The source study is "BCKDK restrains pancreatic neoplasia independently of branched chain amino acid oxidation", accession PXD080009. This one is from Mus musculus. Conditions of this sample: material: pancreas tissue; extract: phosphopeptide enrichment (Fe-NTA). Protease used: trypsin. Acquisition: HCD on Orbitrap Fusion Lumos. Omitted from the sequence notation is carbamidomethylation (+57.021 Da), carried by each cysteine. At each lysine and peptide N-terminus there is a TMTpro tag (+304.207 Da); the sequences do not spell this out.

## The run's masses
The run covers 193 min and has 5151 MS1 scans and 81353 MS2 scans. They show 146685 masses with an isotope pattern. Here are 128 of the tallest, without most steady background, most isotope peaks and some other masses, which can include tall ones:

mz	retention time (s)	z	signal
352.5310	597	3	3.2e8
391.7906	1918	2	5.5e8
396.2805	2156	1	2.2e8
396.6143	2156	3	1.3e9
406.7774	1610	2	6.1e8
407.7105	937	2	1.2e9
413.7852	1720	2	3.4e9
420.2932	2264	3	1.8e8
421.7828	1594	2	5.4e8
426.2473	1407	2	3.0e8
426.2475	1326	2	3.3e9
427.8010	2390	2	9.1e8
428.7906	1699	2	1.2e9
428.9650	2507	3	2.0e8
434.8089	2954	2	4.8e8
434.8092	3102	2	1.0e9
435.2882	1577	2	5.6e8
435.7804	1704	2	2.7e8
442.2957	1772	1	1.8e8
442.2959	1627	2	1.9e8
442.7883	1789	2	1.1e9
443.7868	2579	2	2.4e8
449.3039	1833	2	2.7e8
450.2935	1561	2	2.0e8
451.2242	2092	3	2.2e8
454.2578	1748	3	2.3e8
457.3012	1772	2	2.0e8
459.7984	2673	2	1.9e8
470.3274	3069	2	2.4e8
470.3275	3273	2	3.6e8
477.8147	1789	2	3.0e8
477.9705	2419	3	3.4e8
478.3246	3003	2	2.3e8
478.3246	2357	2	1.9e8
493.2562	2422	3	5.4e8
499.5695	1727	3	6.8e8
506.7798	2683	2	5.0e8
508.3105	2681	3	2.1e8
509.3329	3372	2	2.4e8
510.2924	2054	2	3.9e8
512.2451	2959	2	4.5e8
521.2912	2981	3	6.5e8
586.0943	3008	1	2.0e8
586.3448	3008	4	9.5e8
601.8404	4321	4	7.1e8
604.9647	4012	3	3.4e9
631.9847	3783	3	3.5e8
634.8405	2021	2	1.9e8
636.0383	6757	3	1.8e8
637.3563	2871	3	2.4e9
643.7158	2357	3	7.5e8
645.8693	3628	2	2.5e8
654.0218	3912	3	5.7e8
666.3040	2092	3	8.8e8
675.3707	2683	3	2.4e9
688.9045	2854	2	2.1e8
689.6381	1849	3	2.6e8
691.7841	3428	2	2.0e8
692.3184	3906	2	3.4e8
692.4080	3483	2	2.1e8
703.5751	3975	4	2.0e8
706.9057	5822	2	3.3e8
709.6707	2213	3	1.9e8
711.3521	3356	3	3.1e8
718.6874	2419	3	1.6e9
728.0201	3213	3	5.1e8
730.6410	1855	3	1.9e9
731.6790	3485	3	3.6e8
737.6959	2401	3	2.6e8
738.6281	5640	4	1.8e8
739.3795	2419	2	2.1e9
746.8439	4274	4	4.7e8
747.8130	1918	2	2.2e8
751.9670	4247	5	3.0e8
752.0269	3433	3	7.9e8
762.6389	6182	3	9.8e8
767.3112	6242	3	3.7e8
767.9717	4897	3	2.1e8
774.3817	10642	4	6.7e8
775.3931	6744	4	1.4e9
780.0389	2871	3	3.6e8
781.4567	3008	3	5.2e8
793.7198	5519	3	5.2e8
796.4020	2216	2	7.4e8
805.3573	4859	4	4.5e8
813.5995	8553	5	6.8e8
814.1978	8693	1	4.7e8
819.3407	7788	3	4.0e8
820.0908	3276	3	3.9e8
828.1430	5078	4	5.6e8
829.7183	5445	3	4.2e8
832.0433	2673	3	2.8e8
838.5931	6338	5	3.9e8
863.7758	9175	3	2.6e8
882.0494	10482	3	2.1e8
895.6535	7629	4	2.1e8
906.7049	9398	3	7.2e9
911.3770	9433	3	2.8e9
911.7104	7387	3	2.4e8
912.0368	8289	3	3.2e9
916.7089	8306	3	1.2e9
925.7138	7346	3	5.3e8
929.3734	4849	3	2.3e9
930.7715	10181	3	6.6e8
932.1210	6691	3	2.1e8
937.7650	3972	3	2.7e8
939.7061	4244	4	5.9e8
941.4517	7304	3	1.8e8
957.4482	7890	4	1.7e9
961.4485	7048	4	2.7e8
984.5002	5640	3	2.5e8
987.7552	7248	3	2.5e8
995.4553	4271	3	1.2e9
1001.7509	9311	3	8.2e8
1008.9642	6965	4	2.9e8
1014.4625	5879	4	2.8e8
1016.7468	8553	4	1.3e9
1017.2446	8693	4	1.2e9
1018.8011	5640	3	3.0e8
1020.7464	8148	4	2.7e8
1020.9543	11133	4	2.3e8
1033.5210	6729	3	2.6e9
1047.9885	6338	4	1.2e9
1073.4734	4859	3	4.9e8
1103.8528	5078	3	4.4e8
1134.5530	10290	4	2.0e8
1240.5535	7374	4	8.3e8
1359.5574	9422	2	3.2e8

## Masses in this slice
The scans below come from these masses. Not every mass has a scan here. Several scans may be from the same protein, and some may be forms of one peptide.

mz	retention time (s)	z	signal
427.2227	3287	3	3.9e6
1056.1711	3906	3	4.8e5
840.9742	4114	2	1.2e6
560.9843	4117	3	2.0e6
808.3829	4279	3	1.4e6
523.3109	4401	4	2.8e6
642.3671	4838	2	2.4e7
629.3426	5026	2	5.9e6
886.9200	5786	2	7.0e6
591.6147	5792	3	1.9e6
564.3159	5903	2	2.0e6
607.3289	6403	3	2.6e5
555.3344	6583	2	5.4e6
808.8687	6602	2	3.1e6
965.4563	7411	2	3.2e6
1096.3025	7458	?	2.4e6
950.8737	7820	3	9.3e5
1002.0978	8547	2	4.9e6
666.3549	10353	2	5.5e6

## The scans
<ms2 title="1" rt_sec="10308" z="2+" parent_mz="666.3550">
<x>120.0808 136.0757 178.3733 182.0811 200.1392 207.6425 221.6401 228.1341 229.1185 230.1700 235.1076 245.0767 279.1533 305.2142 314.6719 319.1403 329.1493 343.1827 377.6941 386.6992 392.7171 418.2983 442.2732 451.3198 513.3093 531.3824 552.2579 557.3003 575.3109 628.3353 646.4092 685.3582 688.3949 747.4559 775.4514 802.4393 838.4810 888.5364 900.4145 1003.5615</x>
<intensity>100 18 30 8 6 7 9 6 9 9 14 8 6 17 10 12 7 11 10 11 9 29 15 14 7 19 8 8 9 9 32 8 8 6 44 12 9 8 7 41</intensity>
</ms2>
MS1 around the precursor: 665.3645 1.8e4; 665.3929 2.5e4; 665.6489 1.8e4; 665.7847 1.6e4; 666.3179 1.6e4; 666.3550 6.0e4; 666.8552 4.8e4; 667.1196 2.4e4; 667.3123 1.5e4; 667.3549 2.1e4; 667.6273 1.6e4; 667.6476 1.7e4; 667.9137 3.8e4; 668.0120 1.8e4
Proposed peptide: LLDELDFY [99%]
From: Carboxypeptidase B (Cpb1, B2RS76)
Assigned peaks: 120.08 is imm F; 136.08 is imm Y; 182.08 is y1; 229.12 is LD internal; 245.08 is DE internal; 305.21 is intact tag; 329.15 is y2; 418.30 is b1; 531.38 is b2; 646.41 is b3; 747.46 is a4; 775.45 is b4; 888.54 is b5; 1003.56 is b6

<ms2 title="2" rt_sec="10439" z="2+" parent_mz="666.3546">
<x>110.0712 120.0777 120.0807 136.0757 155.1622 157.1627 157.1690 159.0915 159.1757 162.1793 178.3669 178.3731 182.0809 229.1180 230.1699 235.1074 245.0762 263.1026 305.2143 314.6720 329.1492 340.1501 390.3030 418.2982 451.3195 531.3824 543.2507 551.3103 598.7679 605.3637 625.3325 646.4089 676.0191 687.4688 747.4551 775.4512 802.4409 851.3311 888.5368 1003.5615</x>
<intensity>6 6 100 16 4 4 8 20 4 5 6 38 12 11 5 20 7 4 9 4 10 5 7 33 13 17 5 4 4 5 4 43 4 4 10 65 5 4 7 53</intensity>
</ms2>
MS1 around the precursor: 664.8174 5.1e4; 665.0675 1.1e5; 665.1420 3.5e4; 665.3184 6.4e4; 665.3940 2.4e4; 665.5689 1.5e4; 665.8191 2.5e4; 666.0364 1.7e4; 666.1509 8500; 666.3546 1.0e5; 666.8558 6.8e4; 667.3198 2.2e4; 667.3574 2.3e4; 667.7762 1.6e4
The same precursor as scan 1, but 2 min later. The peaks in common include that scan's b1, b2, b3, b4, b5, b6, y1 and y2.
Proposed peptide: LLDELDFY [99%]
From: Carboxypeptidase B (Cpb1, B2RS76)
Assigned peaks: 120.08 is imm F; 136.08 is imm Y; 182.08 is y1; 229.12 is LD internal; 235.11 is DF-CO internal; 245.08 is DE internal; 263.10 is DF internal; 305.21 is intact tag; 329.15 is y2; 390.30 is a1; 418.30 is b1; 531.38 is b2; 646.41 is b3; 747.46 is a4; 775.45 is b4; 888.54 is b5; 1003.56 is b6

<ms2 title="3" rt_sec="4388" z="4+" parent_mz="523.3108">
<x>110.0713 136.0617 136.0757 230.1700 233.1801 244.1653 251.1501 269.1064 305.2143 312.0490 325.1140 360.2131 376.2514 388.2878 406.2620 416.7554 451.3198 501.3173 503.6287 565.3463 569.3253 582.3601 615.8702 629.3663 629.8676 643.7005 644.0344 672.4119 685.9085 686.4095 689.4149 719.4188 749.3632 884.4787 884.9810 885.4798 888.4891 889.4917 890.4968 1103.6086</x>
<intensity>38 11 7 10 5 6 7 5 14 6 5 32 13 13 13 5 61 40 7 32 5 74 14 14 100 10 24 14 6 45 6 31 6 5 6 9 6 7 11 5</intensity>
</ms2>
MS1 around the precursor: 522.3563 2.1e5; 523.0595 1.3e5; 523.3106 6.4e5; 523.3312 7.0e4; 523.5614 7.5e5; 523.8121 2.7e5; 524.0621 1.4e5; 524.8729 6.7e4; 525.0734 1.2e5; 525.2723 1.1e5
Proposed peptide: TYKQEIHMK [99%]
From: Carboxypeptidase B (Cpb1, B2RS76)
Assigned peaks: 110.07 is imm H; 136.08 is imm Y; 251.15 is IH internal; 269.11 is HM internal; 305.21 is intact tag; 360.21 is y3²⁺; 406.26 is b1; 416.76 is y4²⁺; 451.32 is y1; 501.32 is b3²⁺; 503.63 is b7³⁺; 565.35 is b4²⁺; 569.33 is b2; 582.36 is y2; 629.87 is b5²⁺; 686.41 is b6²⁺; 719.42 is y3

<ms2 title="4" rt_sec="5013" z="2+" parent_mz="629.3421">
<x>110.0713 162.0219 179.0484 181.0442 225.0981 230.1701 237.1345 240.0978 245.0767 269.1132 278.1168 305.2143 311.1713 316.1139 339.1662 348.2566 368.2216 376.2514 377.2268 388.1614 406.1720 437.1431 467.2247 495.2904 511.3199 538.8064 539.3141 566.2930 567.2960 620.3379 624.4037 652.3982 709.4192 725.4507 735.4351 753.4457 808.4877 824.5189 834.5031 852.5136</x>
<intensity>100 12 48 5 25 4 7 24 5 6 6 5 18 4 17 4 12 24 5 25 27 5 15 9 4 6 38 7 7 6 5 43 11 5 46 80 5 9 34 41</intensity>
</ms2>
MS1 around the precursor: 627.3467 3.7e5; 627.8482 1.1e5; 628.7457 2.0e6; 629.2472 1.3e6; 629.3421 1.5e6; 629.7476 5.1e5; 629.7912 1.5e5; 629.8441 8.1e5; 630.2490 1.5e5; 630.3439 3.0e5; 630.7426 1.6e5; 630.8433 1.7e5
Proposed peptide: AYLTVHSY [99%]
From: Carboxypeptidase B (Cpb1, B2RS76)
Assigned peaks: 110.07 is imm H; 225.10 is HS internal; 237.13 is VH internal; 269.11 is y2; 305.21 is intact tag; 348.26 is a1; 376.25 is b1; 388.16 is y3-H2O; 406.17 is y3; 495.29 is b6²⁺; 511.32 is a2; 538.81 is b7²⁺; 539.31 is b2; 620.34 is p-H2O²⁺; 624.40 is a3; 652.40 is b3; 725.45 is a4; 735.44 is b4-H2O; 753.45 is b4; 824.52 is a5; 834.50 is b5-H2O; 852.51 is b5

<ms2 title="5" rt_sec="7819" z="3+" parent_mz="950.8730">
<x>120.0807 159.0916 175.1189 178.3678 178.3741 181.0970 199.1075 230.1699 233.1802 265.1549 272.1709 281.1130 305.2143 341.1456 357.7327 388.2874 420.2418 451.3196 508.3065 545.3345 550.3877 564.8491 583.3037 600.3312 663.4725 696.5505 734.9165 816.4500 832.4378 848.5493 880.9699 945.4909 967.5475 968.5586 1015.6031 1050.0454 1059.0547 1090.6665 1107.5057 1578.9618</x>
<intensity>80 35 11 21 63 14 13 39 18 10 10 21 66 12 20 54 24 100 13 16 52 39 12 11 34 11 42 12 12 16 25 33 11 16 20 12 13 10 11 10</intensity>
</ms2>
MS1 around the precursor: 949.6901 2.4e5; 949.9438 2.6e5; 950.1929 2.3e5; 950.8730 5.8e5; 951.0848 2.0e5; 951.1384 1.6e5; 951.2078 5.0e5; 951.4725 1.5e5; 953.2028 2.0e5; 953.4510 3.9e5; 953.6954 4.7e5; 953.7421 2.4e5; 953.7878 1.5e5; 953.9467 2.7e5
Proposed peptide: DYKLPENYEELNALVK [99%]
From: Carboxypeptidase B (Cpb1, B2RS76)
Assigned peaks: 305.21 is intact tag; 341.15 is PEN internal; 420.24 is b1; 451.32 is y1; 508.31 is b3²⁺; 550.39 is y2; 564.85 is b4²⁺; 583.30 is b2; 663.47 is y3; 734.92 is b7²⁺; 816.45 is b8²⁺; 848.55 is y5; 880.97 is b9²⁺; 945.49 is b10²⁺; 1015.60 is b3; 1050.05 is b12-H2O²⁺; 1059.05 is b12²⁺

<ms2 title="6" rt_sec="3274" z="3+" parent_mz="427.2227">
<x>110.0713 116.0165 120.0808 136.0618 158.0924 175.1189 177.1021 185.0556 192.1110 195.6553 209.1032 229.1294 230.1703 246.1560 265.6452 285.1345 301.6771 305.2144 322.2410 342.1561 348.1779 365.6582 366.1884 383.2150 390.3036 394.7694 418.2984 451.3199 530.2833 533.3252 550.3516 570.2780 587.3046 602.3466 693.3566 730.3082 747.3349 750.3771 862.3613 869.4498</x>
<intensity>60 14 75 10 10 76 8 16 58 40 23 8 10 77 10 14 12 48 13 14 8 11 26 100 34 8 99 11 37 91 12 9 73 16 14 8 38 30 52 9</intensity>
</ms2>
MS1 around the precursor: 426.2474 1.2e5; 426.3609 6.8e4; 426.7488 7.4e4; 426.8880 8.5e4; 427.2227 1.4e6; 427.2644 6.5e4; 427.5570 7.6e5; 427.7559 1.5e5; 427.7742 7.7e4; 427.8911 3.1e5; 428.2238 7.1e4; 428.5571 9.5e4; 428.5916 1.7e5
Proposed peptide: IDCGFHAR [99%]
From: Carboxypeptidase B (Cpb1, B2RS76)
Assigned peaks: 110.07 is imm H; 120.08 is imm F; 158.09 is y1-NH3; 175.12 is y1; 192.11 is y3²⁺; 209.10 is HA internal; 229.13 is y2-NH3; 246.16 is y2; 265.65 is y4²⁺; 285.13 is FH internal; 305.21 is intact tag; 342.16 is GFH internal; 365.66 is y6-NH3²⁺; 366.19 is y3-NH3; 383.22 is y3; 390.30 is a1; 418.30 is b1; 530.28 is y4; 533.33 is b2; 570.28 is y5-NH3; 587.30 is y5; 693.36 is b3; 730.31 is y6-NH3; 747.33 is y6; 750.38 is b4; 862.36 is y7

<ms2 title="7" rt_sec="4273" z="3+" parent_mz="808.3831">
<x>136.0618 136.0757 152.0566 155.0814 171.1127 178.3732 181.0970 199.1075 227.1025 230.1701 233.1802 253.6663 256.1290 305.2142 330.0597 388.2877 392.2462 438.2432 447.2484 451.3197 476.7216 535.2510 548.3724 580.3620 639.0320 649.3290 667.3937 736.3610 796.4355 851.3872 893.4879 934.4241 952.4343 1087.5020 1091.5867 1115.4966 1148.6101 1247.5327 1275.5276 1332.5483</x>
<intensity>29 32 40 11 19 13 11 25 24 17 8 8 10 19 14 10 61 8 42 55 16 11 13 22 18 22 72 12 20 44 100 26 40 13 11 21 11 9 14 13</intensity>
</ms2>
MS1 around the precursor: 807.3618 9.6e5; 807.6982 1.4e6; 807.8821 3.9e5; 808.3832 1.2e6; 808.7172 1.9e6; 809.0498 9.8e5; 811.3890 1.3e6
Proposed peptide: SPCSDTYCGPTPESEK [99%]
From: Carboxypeptidase B (Cpb1, B2RS76)
Assigned peaks: 136.08 is imm Y; 155.08 is GP internal; 171.11 is PT-CO internal; 181.10 is PT-H2O internal; 199.11 is PT internal; 227.10 is PE internal; 256.13 is GPT internal; 305.21 is intact tag; 392.25 is b1; 438.24 is y5-H2O²⁺; 447.25 is y5²⁺; 451.32 is y1; 580.36 is y2; 649.33 is b3; 667.39 is y3; 736.36 is b4; 796.44 is y4; 851.39 is b5; 893.49 is y5; 934.42 is b6-H2O; 952.43 is b6; 1087.50 is a7; 1091.59 is y7; 1115.50 is b7; 1148.61 is y8; 1247.53 is a8; 1275.53 is b8; 1332.55 is b9

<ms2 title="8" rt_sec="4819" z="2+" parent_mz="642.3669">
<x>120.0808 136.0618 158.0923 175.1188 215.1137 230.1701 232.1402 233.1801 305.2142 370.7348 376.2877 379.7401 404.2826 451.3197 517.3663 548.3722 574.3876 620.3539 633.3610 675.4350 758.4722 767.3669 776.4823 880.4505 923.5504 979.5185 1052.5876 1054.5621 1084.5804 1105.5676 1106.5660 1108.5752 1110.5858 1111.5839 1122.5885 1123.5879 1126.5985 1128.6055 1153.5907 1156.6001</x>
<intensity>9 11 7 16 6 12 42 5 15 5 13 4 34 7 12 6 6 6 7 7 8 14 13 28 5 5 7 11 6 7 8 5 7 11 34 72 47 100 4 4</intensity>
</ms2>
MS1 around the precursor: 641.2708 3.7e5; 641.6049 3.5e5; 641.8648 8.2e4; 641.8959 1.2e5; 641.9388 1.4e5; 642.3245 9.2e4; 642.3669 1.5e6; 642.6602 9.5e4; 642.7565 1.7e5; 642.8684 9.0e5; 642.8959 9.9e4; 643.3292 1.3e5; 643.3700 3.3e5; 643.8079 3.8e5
Proposed peptide: VIGTTFEGR [99%]
From: Carboxypeptidase B (Cpb1, B2RS76)
Assigned peaks: 120.08 is imm F; 158.09 is y1-NH3; 175.12 is y1; 215.11 is y2-NH3; 232.14 is y2; 305.21 is intact tag; 376.29 is a1; 404.28 is b1; 517.37 is b2; 574.39 is b3; 633.36 is p-H2O²⁺; 675.44 is b4; 758.47 is b5-H2O; 767.37 is y7; 776.48 is b5; 880.45 is y8; 923.55 is b6; 1052.59 is b7

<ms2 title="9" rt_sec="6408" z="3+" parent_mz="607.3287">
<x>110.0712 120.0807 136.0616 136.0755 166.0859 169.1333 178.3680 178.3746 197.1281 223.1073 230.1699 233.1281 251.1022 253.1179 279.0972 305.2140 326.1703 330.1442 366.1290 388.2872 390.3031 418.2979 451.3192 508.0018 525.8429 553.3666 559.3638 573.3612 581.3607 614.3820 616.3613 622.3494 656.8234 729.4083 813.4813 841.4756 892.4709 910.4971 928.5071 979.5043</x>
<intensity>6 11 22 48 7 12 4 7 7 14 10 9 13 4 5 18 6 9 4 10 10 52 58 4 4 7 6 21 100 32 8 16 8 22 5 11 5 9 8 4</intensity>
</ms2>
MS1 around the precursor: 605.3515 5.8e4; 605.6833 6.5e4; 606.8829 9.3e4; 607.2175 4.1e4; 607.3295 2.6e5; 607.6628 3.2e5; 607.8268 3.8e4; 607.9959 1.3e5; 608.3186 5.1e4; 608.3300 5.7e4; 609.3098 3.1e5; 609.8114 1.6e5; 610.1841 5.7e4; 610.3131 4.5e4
Proposed peptide: LYPYSYDYK [99%]
From: Carboxypeptidase B (Cpb1, B2RS76)
Assigned peaks: 136.08 is imm Y; 223.11 is YS-CO internal; 251.10 is YS internal; 279.10 is YD internal; 305.21 is intact tag; 366.13 is SYD internal; 390.30 is a1; 418.30 is b1; 451.32 is y1; 553.37 is a2; 581.36 is b2; 614.38 is y2; 729.41 is y3; 813.48 is a4; 841.48 is b4; 892.47 is y4; 910.50 is b5-H2O; 928.51 is b5; 979.50 is y5

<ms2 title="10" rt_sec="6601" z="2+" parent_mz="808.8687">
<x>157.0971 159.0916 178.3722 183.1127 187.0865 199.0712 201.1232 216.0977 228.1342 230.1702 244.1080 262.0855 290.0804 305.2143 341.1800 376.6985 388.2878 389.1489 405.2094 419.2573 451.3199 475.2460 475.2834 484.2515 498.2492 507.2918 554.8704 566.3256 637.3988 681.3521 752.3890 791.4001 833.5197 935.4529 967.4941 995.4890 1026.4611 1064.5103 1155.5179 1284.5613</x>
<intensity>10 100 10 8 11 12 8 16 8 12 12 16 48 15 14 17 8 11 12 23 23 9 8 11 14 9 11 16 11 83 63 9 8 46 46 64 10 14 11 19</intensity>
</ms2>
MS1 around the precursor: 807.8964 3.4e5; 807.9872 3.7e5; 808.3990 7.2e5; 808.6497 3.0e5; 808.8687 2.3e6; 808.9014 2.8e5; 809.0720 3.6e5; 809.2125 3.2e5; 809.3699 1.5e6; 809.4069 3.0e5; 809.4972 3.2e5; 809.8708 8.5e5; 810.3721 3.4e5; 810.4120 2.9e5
Proposed peptide: NFDAGWCEVGAS [99%]
From: Carboxypeptidase B (Cpb1, B2RS76)
Assigned peaks: 157.10 is VG internal; 159.09 is imm W; 216.10 is y3-H2O; 228.13 is VGA internal; 244.11 is GW internal; 262.09 is CE-CO internal; 290.08 is CE internal; 305.21 is intact tag; 389.15 is CEV internal; 419.26 is b1; 566.33 is b2; 681.35 is b3; 752.39 is b4; 791.40 is b5-H2O; 967.49 is a6; 995.49 is b6; 1155.52 is b7; 1284.56 is b8

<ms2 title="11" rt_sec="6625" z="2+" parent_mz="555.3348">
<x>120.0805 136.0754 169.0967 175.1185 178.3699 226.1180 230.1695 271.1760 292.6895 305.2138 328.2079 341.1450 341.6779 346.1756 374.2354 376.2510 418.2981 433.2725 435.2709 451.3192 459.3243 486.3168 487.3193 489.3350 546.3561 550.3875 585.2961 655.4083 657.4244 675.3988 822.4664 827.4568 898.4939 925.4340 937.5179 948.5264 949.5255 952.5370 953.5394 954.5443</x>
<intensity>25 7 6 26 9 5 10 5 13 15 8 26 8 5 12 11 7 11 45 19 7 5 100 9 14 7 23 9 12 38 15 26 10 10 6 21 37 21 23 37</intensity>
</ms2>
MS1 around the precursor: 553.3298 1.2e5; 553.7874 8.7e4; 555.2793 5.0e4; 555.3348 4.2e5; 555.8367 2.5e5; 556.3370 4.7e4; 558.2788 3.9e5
Proposed peptide: ALADFIR [98%]
From: Carboxypeptidase B (Cpb1, B2RS76)
Assigned peaks: 120.08 is imm F; 175.12 is y1; 271.18 is y2-NH3; 305.21 is intact tag; 376.25 is b1; 435.27 is y3; 489.34 is b2; 675.40 is b4; 822.47 is b5

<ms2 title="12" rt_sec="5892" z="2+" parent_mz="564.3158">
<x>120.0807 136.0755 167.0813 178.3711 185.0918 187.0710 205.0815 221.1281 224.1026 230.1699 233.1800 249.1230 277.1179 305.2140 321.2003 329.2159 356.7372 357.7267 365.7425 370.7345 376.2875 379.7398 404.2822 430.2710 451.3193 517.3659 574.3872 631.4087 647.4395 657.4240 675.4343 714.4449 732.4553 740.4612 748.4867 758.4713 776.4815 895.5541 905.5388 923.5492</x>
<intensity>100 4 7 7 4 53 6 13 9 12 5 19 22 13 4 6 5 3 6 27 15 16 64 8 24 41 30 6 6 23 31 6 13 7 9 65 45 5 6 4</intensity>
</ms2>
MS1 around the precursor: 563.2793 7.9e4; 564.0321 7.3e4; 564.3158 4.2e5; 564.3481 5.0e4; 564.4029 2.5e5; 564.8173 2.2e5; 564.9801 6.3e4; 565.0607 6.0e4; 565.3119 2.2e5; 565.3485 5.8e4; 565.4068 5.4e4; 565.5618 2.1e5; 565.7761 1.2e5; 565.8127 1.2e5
Against scan 8, this peptide measures about 156.10 Da lighter. Recurring here: that scan's b1, b2, b3, b4, b5 and b6.
Proposed peptide: VIGTTFEG [99%]
From: Carboxypeptidase B (Cpb1, B2RS76)
Assigned peaks: 120.08 is imm F; 187.07 is y2-H2O; 205.08 is y2; 221.13 is TF-CO internal; 249.12 is TF internal; 277.12 is FE internal; 305.21 is intact tag; 376.29 is a1; 404.28 is b1; 517.37 is b2; 574.39 is b3; 647.44 is a4; 657.42 is b4-H2O; 675.43 is b4; 748.49 is a5; 758.47 is b5-H2O; 776.48 is b5; 895.55 is a6; 905.54 is b6-H2O; 923.55 is b6

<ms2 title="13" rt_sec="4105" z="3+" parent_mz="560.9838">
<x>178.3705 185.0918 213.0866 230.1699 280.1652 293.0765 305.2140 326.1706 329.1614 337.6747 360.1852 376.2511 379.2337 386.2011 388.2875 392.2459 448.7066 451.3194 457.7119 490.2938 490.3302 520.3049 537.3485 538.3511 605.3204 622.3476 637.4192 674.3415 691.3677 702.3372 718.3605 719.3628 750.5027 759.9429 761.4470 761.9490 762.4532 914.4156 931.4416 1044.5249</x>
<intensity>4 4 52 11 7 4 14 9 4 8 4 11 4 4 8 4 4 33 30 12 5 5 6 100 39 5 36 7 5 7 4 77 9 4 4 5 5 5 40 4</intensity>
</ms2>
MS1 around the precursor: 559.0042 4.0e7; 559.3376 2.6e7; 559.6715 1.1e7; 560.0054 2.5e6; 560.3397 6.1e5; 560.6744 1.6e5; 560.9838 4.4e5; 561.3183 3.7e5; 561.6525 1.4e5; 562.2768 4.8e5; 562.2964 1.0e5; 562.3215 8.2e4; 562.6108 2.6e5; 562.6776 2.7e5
Proposed peptide: ANDNPDLVSK [99%]
From: Carboxypeptidase B (Cpb1, B2RS76)
Assigned peaks: 185.09 is PD-CO internal; 213.09 is PD internal; 305.21 is intact tag; 326.17 is PDL internal; 376.25 is b1; 451.32 is y1; 490.29 is b2; 538.35 is y2; 605.32 is b3; 637.42 is y3; 691.37 is a4; 702.34 is b4-NH3; 719.36 is b4; 750.50 is y4; 914.42 is b6-NH3; 931.44 is b6; 1044.52 is b7

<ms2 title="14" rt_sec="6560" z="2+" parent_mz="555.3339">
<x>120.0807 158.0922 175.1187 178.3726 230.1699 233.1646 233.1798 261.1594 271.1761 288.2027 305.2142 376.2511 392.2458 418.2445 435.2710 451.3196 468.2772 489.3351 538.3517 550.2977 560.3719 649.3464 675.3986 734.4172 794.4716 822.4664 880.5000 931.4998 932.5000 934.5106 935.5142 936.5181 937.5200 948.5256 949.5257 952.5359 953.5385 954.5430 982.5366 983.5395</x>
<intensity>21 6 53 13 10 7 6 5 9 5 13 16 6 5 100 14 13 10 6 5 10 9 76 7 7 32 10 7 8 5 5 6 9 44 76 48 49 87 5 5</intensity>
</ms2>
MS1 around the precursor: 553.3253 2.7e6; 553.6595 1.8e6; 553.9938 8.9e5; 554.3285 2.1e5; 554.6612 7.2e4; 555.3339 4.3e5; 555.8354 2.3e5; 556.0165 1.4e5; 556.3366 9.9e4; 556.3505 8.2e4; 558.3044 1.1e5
The same precursor as scan 11. The peaks in common include that scan's b1, b2, b4, b5, y1 and y3.
Proposed peptide: ALADFIR [99%]
From: Carboxypeptidase B (Cpb1, B2RS76)
Assigned peaks: 120.08 is imm F; 158.09 is y1-NH3; 175.12 is y1; 233.16 is FI-CO internal; 261.16 is FI internal; 271.18 is y2-NH3; 288.20 is y2; 305.21 is intact tag; 376.25 is b1; 418.24 is y3-NH3; 435.27 is y3; 489.34 is b2; 550.30 is y4; 560.37 is b3; 675.40 is b4; 734.42 is y6; 794.47 is a5; 822.47 is b5

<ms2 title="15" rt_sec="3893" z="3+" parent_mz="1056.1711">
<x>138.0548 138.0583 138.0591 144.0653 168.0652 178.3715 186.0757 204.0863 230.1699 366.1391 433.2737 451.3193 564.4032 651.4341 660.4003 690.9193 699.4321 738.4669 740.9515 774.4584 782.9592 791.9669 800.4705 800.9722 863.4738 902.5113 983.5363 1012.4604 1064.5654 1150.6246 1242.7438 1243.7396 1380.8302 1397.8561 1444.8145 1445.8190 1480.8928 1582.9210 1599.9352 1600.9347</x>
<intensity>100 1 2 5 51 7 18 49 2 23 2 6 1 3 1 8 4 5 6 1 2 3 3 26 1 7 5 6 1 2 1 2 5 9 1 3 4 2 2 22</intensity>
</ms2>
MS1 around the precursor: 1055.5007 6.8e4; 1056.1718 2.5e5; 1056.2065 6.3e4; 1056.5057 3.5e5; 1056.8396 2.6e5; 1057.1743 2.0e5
Proposed peptide: QNLSSIK plus an N-glycan near 1769 Da; its composition is open [90%]
From: Carboxypeptidase B (Cpb1, B2RS76)
Assigned peaks: 138.05 is ox HexNAc fragment; 144.07 is ox HexNAc fragment; 168.07 is ox HexNAc-2H2O; 186.08 is ox HexNAc-H2O; 204.09 is ox HexNAc; 366.14 is ox HexHexNAc; 433.27 is b1; 451.32 is y1; 564.40 is y2; 651.43 is y3; 660.40 is b3; 699.43 is Y0²⁺; 738.47 is y4; 800.97 is Y1²⁺; 902.51 is Y2²⁺; 983.54 is Y3²⁺; 1064.57 is Y4²⁺; 1397.86 is Y0; 1600.93 is Y1

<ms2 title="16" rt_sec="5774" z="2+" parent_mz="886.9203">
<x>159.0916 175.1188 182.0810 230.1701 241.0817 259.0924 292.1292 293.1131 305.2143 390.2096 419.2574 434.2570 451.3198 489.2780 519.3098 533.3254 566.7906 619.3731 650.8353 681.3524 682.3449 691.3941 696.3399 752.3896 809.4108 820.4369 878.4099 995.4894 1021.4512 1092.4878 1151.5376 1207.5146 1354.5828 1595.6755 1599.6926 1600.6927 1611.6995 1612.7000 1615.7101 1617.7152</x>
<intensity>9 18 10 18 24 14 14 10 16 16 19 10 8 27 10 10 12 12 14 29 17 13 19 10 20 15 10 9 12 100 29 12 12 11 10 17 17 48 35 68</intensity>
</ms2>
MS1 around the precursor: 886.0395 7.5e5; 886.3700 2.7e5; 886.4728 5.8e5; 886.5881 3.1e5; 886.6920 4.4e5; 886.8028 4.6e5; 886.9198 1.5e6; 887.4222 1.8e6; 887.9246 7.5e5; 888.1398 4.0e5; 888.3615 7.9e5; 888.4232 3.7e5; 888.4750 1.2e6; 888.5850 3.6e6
Against scan 10, the neutral mass is about 156.10 Da heavier. Shared peaks include scan 10's b1, b3, b4 and b6.
Proposed peptide: NFDAGWCEVGASR [99%]
From: Carboxypeptidase B (Cpb1, B2RS76)
Assigned peaks: 159.09 is imm W; 175.12 is y1; 305.21 is intact tag; 390.21 is y4; 419.26 is b1; 489.28 is y5; 681.35 is b3; 752.39 is b4; 809.41 is b5; 878.41 is p-NH3²⁺; 995.49 is b6; 1021.45 is y9; 1092.49 is y10; 1207.51 is y11; 1354.58 is y12

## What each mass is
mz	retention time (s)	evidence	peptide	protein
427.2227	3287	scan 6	IDCGFHAR	Cpb1
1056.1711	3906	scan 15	QNLSSIK, glycosylated (about 1769 Da of glycan, composition uncertain)	Cpb1
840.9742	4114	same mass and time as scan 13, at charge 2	ANDNPDLVSK	Cpb1
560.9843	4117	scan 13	ANDNPDLVSK	Cpb1
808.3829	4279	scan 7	SPCSDTYCGPTPESEK	Cpb1
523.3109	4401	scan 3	TYKQEIHMK	Cpb1
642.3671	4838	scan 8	VIGTTFEGR	Cpb1
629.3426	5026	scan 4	AYLTVHSY	Cpb1
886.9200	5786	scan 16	NFDAGWCEVGASR	Cpb1
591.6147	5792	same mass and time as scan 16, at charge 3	NFDAGWCEVGASR	Cpb1
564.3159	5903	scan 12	VIGTTFEG	Cpb1
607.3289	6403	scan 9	LYPYSYDYK	Cpb1
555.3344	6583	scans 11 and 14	ALADFIR	Cpb1
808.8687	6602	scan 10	NFDAGWCEVGAS	Cpb1
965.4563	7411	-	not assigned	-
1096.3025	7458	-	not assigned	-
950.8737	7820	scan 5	DYKLPENYEELNALVK	Cpb1
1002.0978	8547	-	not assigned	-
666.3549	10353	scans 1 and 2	LLDELDFY	Cpb1

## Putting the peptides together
- Scans 1, 2, 3, 4, 5, 6, 7, 8, 9, 10, 11, 12, 13, 14, 15 and 16: 14 peptides of Carboxypeptidase B (Cpb1, B2RS76). These scans cover residues 131-140, 142-150, 169-176, 194-202, 204-211, 251-279, 283-304 and 309-330 of its 415 residues.